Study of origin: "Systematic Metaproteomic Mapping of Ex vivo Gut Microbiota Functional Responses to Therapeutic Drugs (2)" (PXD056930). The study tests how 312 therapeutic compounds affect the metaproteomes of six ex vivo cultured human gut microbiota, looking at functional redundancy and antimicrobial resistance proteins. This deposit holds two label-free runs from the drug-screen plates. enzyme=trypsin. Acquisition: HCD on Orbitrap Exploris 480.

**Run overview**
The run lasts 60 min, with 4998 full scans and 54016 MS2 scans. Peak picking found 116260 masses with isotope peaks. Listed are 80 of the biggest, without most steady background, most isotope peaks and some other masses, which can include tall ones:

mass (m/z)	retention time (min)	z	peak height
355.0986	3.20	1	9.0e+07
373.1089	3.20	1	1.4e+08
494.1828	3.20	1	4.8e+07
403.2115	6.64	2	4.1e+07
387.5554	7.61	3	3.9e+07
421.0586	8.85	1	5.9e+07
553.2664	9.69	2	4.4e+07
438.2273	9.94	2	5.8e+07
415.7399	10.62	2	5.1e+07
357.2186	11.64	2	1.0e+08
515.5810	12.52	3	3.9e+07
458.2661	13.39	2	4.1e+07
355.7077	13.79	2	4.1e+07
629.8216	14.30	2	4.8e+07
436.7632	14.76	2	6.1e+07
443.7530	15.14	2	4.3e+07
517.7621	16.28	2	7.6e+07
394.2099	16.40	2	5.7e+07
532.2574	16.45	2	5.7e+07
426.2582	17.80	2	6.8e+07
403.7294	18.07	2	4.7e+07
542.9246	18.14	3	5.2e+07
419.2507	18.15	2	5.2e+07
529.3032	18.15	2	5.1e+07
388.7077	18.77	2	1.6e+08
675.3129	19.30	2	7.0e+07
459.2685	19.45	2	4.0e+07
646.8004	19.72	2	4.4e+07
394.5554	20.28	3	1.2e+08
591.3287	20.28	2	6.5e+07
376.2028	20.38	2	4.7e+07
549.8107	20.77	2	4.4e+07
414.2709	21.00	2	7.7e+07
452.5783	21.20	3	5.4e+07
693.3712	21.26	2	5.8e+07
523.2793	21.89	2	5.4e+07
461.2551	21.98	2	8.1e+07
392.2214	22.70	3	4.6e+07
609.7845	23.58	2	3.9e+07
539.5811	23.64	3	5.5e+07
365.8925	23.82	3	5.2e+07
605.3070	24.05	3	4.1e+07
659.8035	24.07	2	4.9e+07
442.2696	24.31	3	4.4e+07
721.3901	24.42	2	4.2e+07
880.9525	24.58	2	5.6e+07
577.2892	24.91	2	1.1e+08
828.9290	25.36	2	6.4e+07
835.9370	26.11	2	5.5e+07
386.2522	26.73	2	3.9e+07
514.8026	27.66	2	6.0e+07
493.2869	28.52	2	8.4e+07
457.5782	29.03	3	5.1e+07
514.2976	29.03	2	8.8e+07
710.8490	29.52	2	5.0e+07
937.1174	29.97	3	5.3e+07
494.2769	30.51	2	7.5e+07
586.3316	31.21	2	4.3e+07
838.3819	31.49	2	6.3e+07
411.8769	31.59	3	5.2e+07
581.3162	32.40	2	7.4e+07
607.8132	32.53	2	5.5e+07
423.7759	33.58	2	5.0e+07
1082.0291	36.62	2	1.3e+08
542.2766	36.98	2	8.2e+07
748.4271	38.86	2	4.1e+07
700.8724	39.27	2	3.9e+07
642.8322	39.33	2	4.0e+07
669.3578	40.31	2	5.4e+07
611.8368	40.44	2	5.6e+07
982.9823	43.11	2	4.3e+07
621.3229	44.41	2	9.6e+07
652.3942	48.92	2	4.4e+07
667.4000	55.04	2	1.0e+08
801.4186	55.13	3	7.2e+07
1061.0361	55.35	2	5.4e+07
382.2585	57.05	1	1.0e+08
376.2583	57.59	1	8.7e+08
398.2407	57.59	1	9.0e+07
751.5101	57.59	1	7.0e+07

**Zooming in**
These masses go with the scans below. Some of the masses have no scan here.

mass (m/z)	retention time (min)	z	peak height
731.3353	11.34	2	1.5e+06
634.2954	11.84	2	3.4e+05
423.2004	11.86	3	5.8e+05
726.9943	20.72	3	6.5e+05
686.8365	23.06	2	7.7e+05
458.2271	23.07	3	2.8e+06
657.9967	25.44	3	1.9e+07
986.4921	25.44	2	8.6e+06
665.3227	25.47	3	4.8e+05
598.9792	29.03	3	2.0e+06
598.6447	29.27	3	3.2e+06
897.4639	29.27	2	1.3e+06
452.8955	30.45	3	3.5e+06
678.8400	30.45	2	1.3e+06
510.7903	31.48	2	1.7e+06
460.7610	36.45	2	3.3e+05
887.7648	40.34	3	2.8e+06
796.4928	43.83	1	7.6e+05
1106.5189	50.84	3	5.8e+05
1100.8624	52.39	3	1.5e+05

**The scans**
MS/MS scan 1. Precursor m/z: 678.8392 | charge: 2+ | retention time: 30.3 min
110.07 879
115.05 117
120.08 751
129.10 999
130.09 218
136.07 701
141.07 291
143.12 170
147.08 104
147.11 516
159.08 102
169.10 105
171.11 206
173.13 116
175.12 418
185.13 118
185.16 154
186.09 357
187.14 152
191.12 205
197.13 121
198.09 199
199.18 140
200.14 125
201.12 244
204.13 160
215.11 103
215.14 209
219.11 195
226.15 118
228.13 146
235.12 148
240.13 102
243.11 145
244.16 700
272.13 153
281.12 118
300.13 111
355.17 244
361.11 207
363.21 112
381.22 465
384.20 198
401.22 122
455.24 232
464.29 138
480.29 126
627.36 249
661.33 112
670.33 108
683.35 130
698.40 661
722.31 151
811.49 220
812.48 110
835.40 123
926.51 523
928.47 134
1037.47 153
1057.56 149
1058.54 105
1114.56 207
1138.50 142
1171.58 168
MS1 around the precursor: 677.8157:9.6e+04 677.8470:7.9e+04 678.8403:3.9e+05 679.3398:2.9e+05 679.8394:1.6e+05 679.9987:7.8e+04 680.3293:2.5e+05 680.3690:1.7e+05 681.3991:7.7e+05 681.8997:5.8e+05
Ranked matches:
1) GGAGGMDIAFVHPK (confidence 0.99)
Peak assignments: 147.11 = y1, 244.16 = y2, 381.22 = y3, 480.29 = y4, 627.36 = y5, 698.40 = y6, 811.49 = y7, 926.51 = y8, 1114.56 = y10, 1171.58 = y11, 115.05 = b2, 186.09 = b3, 243.11 = b4, 300.13 = b5, 129.10 = y1-H2O, 130.09 = y1-NH3, 226.15 = y2-H2O, 363.21 = y3-H2O, 455.24 = y8-NH3^2+, 215.11 = a4, 272.13 = a5, 670.33 = p-NH3^2+, 185.13 = int(IA), 191.12 = int(AF-CO), 219.11 = int(AF), 235.12 = int(HP), 361.11 = int(GGMD), 384.20 = int(FVH), 110.07 = immonium H, 120.08 = immonium F

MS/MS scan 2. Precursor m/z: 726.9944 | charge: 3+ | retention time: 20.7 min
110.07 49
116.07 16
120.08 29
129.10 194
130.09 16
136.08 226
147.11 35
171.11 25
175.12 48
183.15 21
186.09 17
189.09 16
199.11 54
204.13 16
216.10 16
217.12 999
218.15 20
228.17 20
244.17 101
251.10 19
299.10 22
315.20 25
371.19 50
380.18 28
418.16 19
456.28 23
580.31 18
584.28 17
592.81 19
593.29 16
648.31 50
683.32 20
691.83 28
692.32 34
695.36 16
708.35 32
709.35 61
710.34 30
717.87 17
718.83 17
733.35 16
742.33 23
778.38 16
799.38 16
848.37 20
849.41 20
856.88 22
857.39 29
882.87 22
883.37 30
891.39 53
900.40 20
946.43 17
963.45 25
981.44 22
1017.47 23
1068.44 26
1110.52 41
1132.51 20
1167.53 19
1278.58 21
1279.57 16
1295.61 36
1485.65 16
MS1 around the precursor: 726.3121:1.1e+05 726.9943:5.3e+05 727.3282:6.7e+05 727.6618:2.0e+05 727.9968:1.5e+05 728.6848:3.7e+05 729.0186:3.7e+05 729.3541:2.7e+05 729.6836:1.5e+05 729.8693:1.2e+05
Ranked matches:
1) KVSPNDHANFGQSTNDSYPT (confidence 0.99)
Peak assignments: 217.12 = y2, 380.18 = y3, 228.17 = b2, 315.20 = b3, 778.38 = b7, 849.41 = b8, 963.45 = b9, 1110.52 = b10, 1167.53 = b11, 584.28 = b11^2+, 1295.61 = b12, 648.31 = b12^2+, 691.83 = b13^2+, 799.38 = b15^2+, 856.88 = b16^2+, 900.40 = b17^2+, 199.11 = y2-H2O, 946.43 = b9-NH3, 1278.58 = b12-NH3, 683.32 = b13-NH3^2+, 733.35 = b14-H2O^2+, 848.37 = b16-NH3^2+, 891.39 = b17-H2O^2+, 186.09 = int(AN), 189.09 = int(ST), 216.10 = int(QS), 251.10 = int(SY), 418.16 = int(STND), 110.07 = immonium H, 120.08 = immonium F, 136.08 = immonium Y, 857.39 = b16^2+ iso1

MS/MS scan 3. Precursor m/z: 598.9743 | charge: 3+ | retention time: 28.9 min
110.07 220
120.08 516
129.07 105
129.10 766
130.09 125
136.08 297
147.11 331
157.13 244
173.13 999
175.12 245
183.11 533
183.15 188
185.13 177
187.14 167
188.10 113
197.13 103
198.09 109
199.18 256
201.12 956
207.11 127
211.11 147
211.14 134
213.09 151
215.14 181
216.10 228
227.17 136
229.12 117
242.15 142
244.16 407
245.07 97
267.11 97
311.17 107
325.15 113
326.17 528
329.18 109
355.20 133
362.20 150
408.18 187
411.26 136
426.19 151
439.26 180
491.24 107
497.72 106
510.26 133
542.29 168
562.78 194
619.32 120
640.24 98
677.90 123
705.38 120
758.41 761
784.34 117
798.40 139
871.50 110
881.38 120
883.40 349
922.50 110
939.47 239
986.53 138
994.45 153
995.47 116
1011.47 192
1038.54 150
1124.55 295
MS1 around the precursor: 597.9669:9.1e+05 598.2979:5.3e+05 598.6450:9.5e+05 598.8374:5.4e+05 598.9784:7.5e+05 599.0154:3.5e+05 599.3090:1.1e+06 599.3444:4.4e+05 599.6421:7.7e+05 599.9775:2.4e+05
Ranked matches:
1) EVNTLILQC[Carbamidomethyl]NVHEPK at M+1 (confidence 0.85)
Peak assignments: 147.11 = y1, 244.16 = y2, 510.26 = y4, 883.40 = y7, 1011.47 = y8, 1124.55 = y9, 562.78 = y9^2+, 619.32 = y10^2+, 229.12 = b2, 129.10 = y1-H2O, 130.09 = y1-NH3, 355.20 = y3-H2O, 994.45 = y8-NH3, 497.72 = y8-NH3^2+, 211.11 = b2-H2O, 325.15 = b3-H2O, 426.19 = b4-H2O, 201.12 = a2, 311.17 = int(NTL-H2O), 329.18 = int(NTL), 110.07 = immonium H

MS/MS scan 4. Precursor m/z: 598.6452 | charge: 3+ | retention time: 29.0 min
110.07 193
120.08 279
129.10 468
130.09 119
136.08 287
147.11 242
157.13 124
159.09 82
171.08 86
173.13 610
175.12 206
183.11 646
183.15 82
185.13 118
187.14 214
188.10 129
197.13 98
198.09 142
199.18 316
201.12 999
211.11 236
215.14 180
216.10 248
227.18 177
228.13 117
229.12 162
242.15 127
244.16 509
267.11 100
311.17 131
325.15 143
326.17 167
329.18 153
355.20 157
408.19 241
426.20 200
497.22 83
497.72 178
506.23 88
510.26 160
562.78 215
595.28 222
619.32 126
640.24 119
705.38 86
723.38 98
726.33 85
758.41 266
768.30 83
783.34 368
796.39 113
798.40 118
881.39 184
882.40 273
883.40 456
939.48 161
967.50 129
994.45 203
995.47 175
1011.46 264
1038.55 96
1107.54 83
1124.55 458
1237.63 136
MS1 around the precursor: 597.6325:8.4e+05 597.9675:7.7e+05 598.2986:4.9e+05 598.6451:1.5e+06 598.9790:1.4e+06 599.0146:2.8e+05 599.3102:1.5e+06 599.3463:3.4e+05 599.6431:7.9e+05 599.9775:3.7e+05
Ranked matches:
1) EVNTLILQC[Carbamidomethyl]NVHEPK (confidence 0.99)
Peak assignments: 147.11 = y1, 244.16 = y2, 510.26 = y4, 723.38 = y6, 883.40 = y7, 1011.46 = y8, 506.23 = y8^2+, 1124.55 = y9, 562.78 = y9^2+, 1237.63 = y10, 619.32 = y10^2+, 229.12 = b2, 129.10 = y1-H2O, 130.09 = y1-NH3, 355.20 = y3-H2O, 497.22 = y8-H2O^2+, 497.72 = y8-NH3^2+, 211.11 = b2-H2O, 325.15 = b3-H2O, 426.20 = b4-H2O, 201.12 = a2, 187.14 = int(TL-CO), 188.10 = int(NT-CO), 197.13 = int(TL-H2O), 198.09 = int(NT-H2O), 199.18 = int(LI-CO), 215.14 = int(TL), 216.10 = int(NT), 227.18 = int(LI), 242.15 = int(LQ), 267.11 = int(HE), 311.17 = int(NTL-H2O), 329.18 = int(NTL), 110.07 = immonium H

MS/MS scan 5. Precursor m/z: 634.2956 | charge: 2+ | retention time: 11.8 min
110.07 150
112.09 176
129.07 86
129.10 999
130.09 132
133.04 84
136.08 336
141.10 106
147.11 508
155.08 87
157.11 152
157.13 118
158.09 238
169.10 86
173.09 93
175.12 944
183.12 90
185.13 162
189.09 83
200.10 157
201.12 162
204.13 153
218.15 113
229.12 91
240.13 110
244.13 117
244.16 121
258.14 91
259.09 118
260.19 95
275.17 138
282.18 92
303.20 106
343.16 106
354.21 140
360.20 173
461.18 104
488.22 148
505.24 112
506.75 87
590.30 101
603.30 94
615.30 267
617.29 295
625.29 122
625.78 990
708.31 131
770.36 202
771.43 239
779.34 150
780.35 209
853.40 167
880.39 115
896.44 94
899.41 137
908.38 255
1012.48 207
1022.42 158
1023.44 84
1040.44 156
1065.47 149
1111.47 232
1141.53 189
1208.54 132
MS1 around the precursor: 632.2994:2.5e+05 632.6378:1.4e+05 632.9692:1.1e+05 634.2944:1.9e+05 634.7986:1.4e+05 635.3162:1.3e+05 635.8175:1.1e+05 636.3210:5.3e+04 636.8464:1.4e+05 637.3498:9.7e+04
Ranked matches:
1) RAMEYGAENAR (confidence 0.99)
Peak assignments: 175.12 = y1, 360.20 = y3, 617.29 = y6, 780.35 = y7, 1040.44 = y9, 1111.47 = y10, 488.22 = b4, 708.31 = b6, 779.34 = b7, 908.38 = b8, 1022.42 = b9, 157.11 = y1-H2O, 158.09 = y1-NH3, 343.16 = y3-NH3, 880.39 = a8, 625.29 = p-H2O^2+, 625.78 = p-NH3^2+, 112.09 = immonium R-NH3, 136.08 = immonium Y

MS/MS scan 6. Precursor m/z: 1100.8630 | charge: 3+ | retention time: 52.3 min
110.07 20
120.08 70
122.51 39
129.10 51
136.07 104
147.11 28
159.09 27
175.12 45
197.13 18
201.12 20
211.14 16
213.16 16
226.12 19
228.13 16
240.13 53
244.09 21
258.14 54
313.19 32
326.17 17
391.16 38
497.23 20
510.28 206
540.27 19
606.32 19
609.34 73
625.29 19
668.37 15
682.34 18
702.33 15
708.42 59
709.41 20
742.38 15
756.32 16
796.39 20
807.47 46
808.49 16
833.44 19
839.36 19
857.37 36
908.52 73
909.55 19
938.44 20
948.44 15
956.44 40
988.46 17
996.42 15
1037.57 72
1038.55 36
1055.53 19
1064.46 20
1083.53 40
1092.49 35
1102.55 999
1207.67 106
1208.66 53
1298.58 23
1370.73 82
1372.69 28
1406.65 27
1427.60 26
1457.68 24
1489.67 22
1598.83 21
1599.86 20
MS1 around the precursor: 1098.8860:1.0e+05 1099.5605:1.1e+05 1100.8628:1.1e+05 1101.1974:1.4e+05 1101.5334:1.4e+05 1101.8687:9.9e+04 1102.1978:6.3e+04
Ranked matches:
1) LSGMTGTADTEAYEFQDIYGLETVVVPTHR (confidence 0.99)
Peak assignments: 175.12 = y1, 510.28 = y4, 609.34 = y5, 708.42 = y6, 807.47 = y7, 908.52 = y8, 1037.57 = y9, 1207.67 = y11, 1370.73 = y12, 1598.83 = y14, 1083.53 = y18^2+, 201.12 = b2, 258.14 = b3, 1064.46 = b11, 1298.58 = b13, 1427.60 = b14, 240.13 = b3-H2O, 391.16 = int(FQD), 110.07 = immonium H, 120.08 = immonium F, 136.07 = immonium Y

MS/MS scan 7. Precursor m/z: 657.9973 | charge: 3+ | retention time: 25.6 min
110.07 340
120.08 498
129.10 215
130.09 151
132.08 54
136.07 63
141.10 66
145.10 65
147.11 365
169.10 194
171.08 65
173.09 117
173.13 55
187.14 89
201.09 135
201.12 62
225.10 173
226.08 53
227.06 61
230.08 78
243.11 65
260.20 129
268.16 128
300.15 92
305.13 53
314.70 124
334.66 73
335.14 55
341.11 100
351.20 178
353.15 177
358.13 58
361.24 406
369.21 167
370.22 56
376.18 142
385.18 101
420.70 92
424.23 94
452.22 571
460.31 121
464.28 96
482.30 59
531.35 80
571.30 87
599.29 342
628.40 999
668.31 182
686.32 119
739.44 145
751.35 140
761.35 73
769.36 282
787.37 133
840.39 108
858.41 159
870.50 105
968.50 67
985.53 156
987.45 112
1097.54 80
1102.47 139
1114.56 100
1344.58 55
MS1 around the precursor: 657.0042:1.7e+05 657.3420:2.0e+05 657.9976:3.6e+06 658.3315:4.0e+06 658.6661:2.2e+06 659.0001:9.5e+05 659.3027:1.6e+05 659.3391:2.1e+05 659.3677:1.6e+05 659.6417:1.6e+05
Ranked matches:
1) HSQVFSTAEDNQPAVTIK (confidence 0.99)
Peak assignments: 147.11 = y1, 260.20 = y2, 361.24 = y3, 460.31 = y4, 531.35 = y5, 628.40 = y6, 314.70 = y6^2+, 870.50 = y8, 985.53 = y9, 1114.56 = y10, 225.10 = b2, 353.15 = b3, 452.22 = b4, 599.29 = b5, 300.15 = b5^2+, 686.32 = b6, 787.37 = b7, 858.41 = b8, 987.45 = b9, 1102.47 = b10, 1344.58 = b12, 129.10 = y1-H2O, 130.09 = y1-NH3, 739.44 = y7-NH3, 370.22 = y7-NH3^2+, 968.50 = y9-NH3, 1097.54 = y10-NH3, 335.14 = b3-H2O, 668.31 = b6-H2O, 334.66 = b6-H2O^2+, 769.36 = b7-H2O, 385.18 = b7-H2O^2+, 840.39 = b8-H2O, 420.70 = b8-H2O^2+, 424.23 = a4, 141.10 = int(PA-CO), 145.10 = int(TA-CO), 169.10 = int(PA), 173.09 = int(TA), 173.13 = int(VT-CO), 201.09 = int(AE), 201.12 = int(VT), 230.08 = int(DN), 243.11 = int(NQ), 268.16 = int(PAV), 358.13 = int(DNQ), 369.21 = int(PAVT), 482.30 = int(PAVTI), 110.07 = immonium H, 120.08 = immonium F

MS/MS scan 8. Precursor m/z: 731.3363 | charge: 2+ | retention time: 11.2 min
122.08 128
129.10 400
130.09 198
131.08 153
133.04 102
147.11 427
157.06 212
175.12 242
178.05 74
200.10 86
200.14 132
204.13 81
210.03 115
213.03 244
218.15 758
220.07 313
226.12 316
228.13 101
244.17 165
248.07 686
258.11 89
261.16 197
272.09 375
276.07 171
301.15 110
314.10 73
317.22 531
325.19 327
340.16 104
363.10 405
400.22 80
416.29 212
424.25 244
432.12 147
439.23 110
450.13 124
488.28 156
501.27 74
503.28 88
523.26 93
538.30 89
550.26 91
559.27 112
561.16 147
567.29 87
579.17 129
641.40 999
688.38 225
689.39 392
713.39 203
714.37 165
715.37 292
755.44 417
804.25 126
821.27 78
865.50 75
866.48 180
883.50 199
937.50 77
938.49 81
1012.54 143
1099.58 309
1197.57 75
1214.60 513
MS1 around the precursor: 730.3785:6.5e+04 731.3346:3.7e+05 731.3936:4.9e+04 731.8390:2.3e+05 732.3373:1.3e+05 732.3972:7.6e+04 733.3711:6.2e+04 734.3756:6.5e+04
Ranked matches:
1) SC[Carbamidomethyl]DSEQNPQVVAK (confidence 0.99)
Peak assignments: 147.11 = y1, 218.15 = y2, 317.22 = y3, 416.29 = y4, 641.40 = y6, 755.44 = y7, 883.50 = y8, 1012.54 = y9, 1099.58 = y10, 1214.60 = y11, 248.07 = b2, 363.10 = b3, 450.13 = b4, 579.17 = b5, 821.27 = b7, 129.10 = y1-H2O, 130.09 = y1-NH3, 200.14 = y2-H2O, 866.48 = y8-NH3, 1197.57 = y11-NH3, 432.12 = b4-H2O, 561.16 = b5-H2O, 804.25 = b7-NH3, 220.07 = a2, 226.12 = int(PQ), 228.13 = int(QV), 258.11 = int(EQ), 276.07 = int(C[Carbamidomethyl]D), 325.19 = int(PQV), 340.16 = int(QNP), 424.25 = int(PQVV), 439.23 = int(NPQV), 133.04 = immonium C(cam)

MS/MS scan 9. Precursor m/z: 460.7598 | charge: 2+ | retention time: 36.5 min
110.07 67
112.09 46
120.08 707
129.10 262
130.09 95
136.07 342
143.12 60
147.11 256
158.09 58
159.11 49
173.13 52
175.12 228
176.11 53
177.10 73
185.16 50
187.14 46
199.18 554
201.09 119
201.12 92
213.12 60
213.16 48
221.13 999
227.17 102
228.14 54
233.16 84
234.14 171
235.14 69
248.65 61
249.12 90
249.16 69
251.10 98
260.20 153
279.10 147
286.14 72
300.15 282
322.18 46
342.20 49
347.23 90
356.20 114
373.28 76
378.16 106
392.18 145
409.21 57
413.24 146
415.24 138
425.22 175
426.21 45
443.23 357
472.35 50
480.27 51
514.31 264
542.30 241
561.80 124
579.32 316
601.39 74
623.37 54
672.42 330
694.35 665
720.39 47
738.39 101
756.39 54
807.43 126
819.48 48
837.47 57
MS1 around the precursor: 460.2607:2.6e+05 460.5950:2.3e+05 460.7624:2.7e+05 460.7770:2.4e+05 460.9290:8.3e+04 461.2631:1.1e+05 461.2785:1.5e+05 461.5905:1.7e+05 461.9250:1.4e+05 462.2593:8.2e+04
Ranked matches:
1) LIDGLFSR (confidence 0.80)
2) LLDIQYR (confidence 0.05)
Peak assignments, assuming the first: 175.12 = y1, 409.21 = y3, 579.32 = y5, 694.35 = y6, 807.43 = y7, 227.17 = b2, 342.20 = b3, 158.09 = y1-NH3, 199.18 = a2, 286.14 = int(IDG), 112.09 = immonium R-NH3, 120.08 = immonium F
Probable co-eluting peptide: RAQSVVDYLISK (3+), giving 147.11 = y1, 228.14 = b2, 234.14 = y2, 347.23 = y3, 356.20 = b3, 443.23 = b4, 542.30 = b5, 738.39 = y6, 756.39 = b7, 837.47 = y7

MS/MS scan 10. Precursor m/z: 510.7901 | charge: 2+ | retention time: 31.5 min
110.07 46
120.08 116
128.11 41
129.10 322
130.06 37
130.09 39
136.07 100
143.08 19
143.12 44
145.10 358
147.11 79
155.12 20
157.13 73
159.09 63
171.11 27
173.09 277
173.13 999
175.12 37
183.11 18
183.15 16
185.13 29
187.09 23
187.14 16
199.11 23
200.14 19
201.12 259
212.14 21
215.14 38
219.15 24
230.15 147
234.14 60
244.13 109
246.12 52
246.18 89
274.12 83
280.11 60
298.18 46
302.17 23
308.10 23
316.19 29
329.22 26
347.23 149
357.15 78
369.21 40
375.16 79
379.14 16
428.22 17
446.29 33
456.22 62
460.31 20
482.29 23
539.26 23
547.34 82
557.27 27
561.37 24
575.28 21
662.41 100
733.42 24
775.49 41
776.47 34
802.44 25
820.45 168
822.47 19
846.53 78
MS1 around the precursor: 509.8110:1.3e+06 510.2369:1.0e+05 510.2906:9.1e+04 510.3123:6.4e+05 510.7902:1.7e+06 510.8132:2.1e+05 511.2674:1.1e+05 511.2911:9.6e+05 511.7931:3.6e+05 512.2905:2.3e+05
Ranked matches:
1) TVSWTVTKV (confidence 0.99)
Peak assignments: 246.18 = y2, 347.23 = y3, 446.29 = y4, 547.34 = y5, 733.42 = y6, 820.45 = y7, 201.12 = b2, 575.28 = b5, 329.22 = y3-H2O, 215.14 = y4-NH3^2+, 802.44 = y7-H2O, 183.11 = b2-H2O, 456.22 = b4-H2O, 557.27 = b5-H2O, 173.13 = a2, 212.14 = int(TK-H2O), 230.15 = int(TK), 274.12 = int(SW), 302.17 = int(TVT), 357.15 = int(SWT-H2O), 375.16 = int(SWT), 159.09 = immonium W

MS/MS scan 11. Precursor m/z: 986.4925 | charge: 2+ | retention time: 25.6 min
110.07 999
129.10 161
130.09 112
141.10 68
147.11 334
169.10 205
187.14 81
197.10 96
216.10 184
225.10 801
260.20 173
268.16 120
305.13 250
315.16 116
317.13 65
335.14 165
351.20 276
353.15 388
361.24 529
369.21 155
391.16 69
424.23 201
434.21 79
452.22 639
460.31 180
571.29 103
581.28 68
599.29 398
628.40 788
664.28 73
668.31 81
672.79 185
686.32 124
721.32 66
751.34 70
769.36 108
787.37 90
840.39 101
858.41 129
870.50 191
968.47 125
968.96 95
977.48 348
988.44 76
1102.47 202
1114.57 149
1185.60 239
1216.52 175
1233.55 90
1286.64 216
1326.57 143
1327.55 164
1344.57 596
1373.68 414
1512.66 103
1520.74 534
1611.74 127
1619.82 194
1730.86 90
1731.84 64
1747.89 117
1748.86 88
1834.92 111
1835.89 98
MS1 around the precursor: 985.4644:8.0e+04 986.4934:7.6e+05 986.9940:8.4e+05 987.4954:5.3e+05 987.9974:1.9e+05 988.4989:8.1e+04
Same neutral mass as scan 7, at another charge and at about the same time. Shared peaks include scan 7's b12, y1, y2, y3, y4, y6, y8 and y10.
Ranked matches:
1) HSQVFSTAEDNQPAVTIK (confidence 0.99)
Peak assignments: 147.11 = y1, 260.20 = y2, 361.24 = y3, 460.31 = y4, 628.40 = y6, 870.50 = y8, 1114.57 = y10, 1185.60 = y11, 1286.64 = y12, 1373.68 = y13, 1520.74 = y14, 1619.82 = y15, 1834.92 = y17, 225.10 = b2, 353.15 = b3, 452.22 = b4, 599.29 = b5, 686.32 = b6, 787.37 = b7, 858.41 = b8, 1102.47 = b10, 1216.52 = b11, 1344.57 = b12, 672.79 = b12^2+, 721.32 = b13^2+, 1512.66 = b14, 1611.74 = b15, 129.10 = y1-H2O, 130.09 = y1-NH3, 335.14 = b3-H2O, 434.21 = b4-H2O, 581.28 = b5-H2O, 668.31 = b6-H2O, 769.36 = b7-H2O, 840.39 = b8-H2O, 1326.57 = b12-H2O, 1327.55 = b12-NH3, 664.28 = b12-NH3^2+, 197.10 = a2, 424.23 = a4, 571.29 = a5, 977.48 = p-H2O^2+, 141.10 = int(PA-CO), 169.10 = int(PA), 216.10 = int(SQ), 268.16 = int(PAV), 315.16 = int(SQV), 369.21 = int(PAVT), 110.07 = immonium H

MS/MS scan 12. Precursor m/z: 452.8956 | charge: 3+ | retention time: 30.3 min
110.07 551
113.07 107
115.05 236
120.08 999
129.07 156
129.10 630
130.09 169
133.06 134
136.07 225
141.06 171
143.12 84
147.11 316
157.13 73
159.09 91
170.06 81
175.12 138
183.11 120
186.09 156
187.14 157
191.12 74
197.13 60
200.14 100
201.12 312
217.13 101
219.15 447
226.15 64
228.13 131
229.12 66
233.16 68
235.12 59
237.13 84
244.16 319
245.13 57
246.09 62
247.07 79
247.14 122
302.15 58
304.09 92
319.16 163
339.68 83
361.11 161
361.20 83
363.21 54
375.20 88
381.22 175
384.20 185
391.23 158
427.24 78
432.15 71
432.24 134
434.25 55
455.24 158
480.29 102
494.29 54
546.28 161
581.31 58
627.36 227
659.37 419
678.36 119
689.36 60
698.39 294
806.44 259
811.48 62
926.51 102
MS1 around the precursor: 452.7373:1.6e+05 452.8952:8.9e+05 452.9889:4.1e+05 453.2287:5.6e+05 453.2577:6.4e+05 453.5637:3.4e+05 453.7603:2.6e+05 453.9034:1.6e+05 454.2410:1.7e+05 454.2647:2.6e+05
Same neutral mass as scan 1, at another charge and at about the same time. Recurring here: scan 1's y1, y2, y3, y4, y5, y6, y7 and y8.
Ranked matches:
1) GGAGGMDIAFVHPK (confidence 0.99)
Peak assignments: 147.11 = y1, 244.16 = y2, 381.22 = y3, 191.12 = y3^2+, 480.29 = y4, 627.36 = y5, 698.39 = y6, 811.48 = y7, 926.51 = y8, 115.05 = b2, 186.09 = b3, 129.10 = y1-H2O, 130.09 = y1-NH3, 226.15 = y2-H2O, 363.21 = y3-H2O, 246.09 = int(GGM), 304.09 = int(GMD), 361.11 = int(GGMD), 384.20 = int(FVH), 455.24 = int(AFVH), 110.07 = immonium H, 120.08 = immonium F

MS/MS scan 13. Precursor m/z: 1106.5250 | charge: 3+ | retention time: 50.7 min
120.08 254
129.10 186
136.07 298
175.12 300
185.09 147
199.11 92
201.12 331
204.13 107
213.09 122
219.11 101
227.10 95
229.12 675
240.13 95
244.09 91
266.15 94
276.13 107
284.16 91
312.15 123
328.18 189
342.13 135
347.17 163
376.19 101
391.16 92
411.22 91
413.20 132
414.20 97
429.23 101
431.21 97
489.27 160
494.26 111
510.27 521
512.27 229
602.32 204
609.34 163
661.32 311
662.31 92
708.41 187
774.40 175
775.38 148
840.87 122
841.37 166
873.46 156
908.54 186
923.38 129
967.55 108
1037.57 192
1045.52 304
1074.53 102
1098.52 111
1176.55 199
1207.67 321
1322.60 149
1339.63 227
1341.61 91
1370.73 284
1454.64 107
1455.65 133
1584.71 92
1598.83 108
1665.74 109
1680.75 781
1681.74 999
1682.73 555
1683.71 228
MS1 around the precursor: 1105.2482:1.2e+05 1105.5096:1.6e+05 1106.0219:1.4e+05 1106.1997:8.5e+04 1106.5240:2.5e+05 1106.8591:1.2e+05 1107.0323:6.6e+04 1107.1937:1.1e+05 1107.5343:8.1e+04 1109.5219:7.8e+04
Ranked matches:
1) LSGM[Oxidation]TGTADTEAYEFQDIYGLETVVVPTHR at M+1 (confidence 0.80)
2) LSGM[Oxidation]TGTADTEAYEFQ[Deamidated]DIYGLETVVVPTHR (confidence 0.10)
Peak assignments, assuming the first: 175.12 = y1, 510.27 = y4, 609.34 = y5, 708.41 = y6, 908.54 = y8, 1037.57 = y9, 1207.67 = y11, 1370.73 = y12, 1598.83 = y14, 201.12 = b2, 1074.53 = y18-H2O^2+, 240.13 = b3-H2O, 391.16 = int(FQD), 429.23 = int(ETVV), 120.08 = immonium F, 136.07 = immonium Y

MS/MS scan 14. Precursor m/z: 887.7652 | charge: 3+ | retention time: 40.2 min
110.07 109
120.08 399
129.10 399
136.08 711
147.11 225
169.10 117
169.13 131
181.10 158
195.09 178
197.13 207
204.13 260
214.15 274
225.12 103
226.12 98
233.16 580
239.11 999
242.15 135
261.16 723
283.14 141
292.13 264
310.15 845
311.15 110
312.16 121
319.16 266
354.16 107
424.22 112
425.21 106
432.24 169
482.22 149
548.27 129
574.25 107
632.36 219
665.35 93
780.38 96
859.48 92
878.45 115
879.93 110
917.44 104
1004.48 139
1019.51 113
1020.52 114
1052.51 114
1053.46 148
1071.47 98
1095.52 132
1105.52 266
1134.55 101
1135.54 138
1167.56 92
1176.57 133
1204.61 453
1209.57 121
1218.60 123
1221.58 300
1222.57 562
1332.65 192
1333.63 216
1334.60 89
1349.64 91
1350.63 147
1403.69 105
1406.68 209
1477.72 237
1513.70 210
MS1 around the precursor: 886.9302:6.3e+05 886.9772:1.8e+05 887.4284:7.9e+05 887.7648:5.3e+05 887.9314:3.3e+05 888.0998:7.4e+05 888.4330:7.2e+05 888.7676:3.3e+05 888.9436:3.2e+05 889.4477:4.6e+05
Ranked matches: unidentified

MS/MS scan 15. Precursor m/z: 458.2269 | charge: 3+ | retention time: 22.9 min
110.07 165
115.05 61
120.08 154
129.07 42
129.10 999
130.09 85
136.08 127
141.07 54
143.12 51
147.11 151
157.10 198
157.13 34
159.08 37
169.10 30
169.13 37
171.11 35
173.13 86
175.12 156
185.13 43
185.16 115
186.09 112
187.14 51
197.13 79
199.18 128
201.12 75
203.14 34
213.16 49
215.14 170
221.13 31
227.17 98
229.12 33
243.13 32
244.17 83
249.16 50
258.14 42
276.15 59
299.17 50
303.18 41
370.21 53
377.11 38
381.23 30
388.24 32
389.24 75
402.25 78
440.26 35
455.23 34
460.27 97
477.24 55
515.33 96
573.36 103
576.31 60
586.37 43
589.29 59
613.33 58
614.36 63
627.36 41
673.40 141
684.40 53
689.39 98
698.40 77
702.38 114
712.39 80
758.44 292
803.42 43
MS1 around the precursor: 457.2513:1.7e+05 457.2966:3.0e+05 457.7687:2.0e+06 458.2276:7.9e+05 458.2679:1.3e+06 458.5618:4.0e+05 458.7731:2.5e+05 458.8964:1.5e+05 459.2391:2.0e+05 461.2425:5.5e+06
Against scan 12, this peptide measures about 15.99 Da heavier. Recurring here: that scan's b2, b3, y1, y2, y3, y5 and y6.
Ranked matches:
1) GGAGGM[Oxidation]DIAFVHPK (confidence 0.99)
Peak assignments: 147.11 = y1, 244.17 = y2, 381.23 = y3, 627.36 = y5, 698.40 = y6, 115.05 = b2, 186.09 = b3, 129.10 = y1-H2O, 130.09 = y1-NH3, 110.07 = immonium H, 120.08 = immonium F

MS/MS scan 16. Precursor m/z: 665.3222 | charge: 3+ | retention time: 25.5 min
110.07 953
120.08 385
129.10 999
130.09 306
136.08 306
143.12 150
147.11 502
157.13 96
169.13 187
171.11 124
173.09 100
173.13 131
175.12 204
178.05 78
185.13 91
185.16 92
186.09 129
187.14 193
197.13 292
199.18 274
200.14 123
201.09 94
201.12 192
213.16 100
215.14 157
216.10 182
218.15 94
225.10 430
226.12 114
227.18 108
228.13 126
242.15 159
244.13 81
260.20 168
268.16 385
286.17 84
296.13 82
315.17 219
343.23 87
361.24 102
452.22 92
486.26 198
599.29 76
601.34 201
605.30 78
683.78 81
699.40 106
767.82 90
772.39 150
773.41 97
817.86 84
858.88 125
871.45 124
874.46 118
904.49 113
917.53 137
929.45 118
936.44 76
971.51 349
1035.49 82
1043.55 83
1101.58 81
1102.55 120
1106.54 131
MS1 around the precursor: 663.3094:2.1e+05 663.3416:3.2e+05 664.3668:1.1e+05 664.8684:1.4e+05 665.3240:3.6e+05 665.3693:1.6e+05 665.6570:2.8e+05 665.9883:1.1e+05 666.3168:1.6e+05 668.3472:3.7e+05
Ranked matches:
1) HSQVFSTAEDNQPAVTIK with a sodium ion in place of a proton (+21.982 Da) (unlocalised) (confidence 0.40)
Peak assignments: 147.11 = y1, 260.20 = y2, 361.24 = y3, 225.10 = b2, 452.22 = b4, 599.29 = b5, 683.78 = b12^2+, 767.82 = b14^2+, 129.10 = y1-H2O, 130.09 = y1-NH3, 343.23 = y3-H2O, 858.88 = b16-H2O^2+, 268.16 = int(PAV), 315.17 = int(SQV), 110.07 = immonium H, 120.08 = immonium F

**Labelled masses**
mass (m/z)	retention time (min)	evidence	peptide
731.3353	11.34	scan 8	SC[Carbamidomethyl]DSEQNPQVVAK
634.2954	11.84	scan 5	RAMEYGAENAR
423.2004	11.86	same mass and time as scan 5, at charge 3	RAMEYGAENAR
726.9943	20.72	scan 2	KVSPNDHANFGQSTNDSYPT
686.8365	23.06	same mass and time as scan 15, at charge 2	GGAGGM[Oxidation]DIAFVHPK
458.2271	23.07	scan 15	GGAGGM[Oxidation]DIAFVHPK
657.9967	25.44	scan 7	HSQVFSTAEDNQPAVTIK
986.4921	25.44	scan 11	HSQVFSTAEDNQPAVTIK
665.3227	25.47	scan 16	HSQVFSTAEDNQPAVTIK and a sodium ion in place of a proton (+21.982 Da), position not fixed by the fragments (only a guess)
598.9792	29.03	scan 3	EVNTLILQC[Carbamidomethyl]NVHEPK at M+1
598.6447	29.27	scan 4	EVNTLILQC[Carbamidomethyl]NVHEPK
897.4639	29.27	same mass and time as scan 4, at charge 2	EVNTLILQC[Carbamidomethyl]NVHEPK
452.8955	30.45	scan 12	GGAGGMDIAFVHPK
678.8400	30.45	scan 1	GGAGGMDIAFVHPK
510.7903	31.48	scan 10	TVSWTVTKV
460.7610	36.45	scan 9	LIDGLFSR (uncertain)
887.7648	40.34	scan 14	unlabelled
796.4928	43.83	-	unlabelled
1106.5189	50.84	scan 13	LSGM[Oxidation]TGTADTEAYEFQDIYGLETVVVPTHR at M+1 (uncertain)
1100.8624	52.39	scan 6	LSGMTGTADTEAYEFQDIYGLETVVVPTHR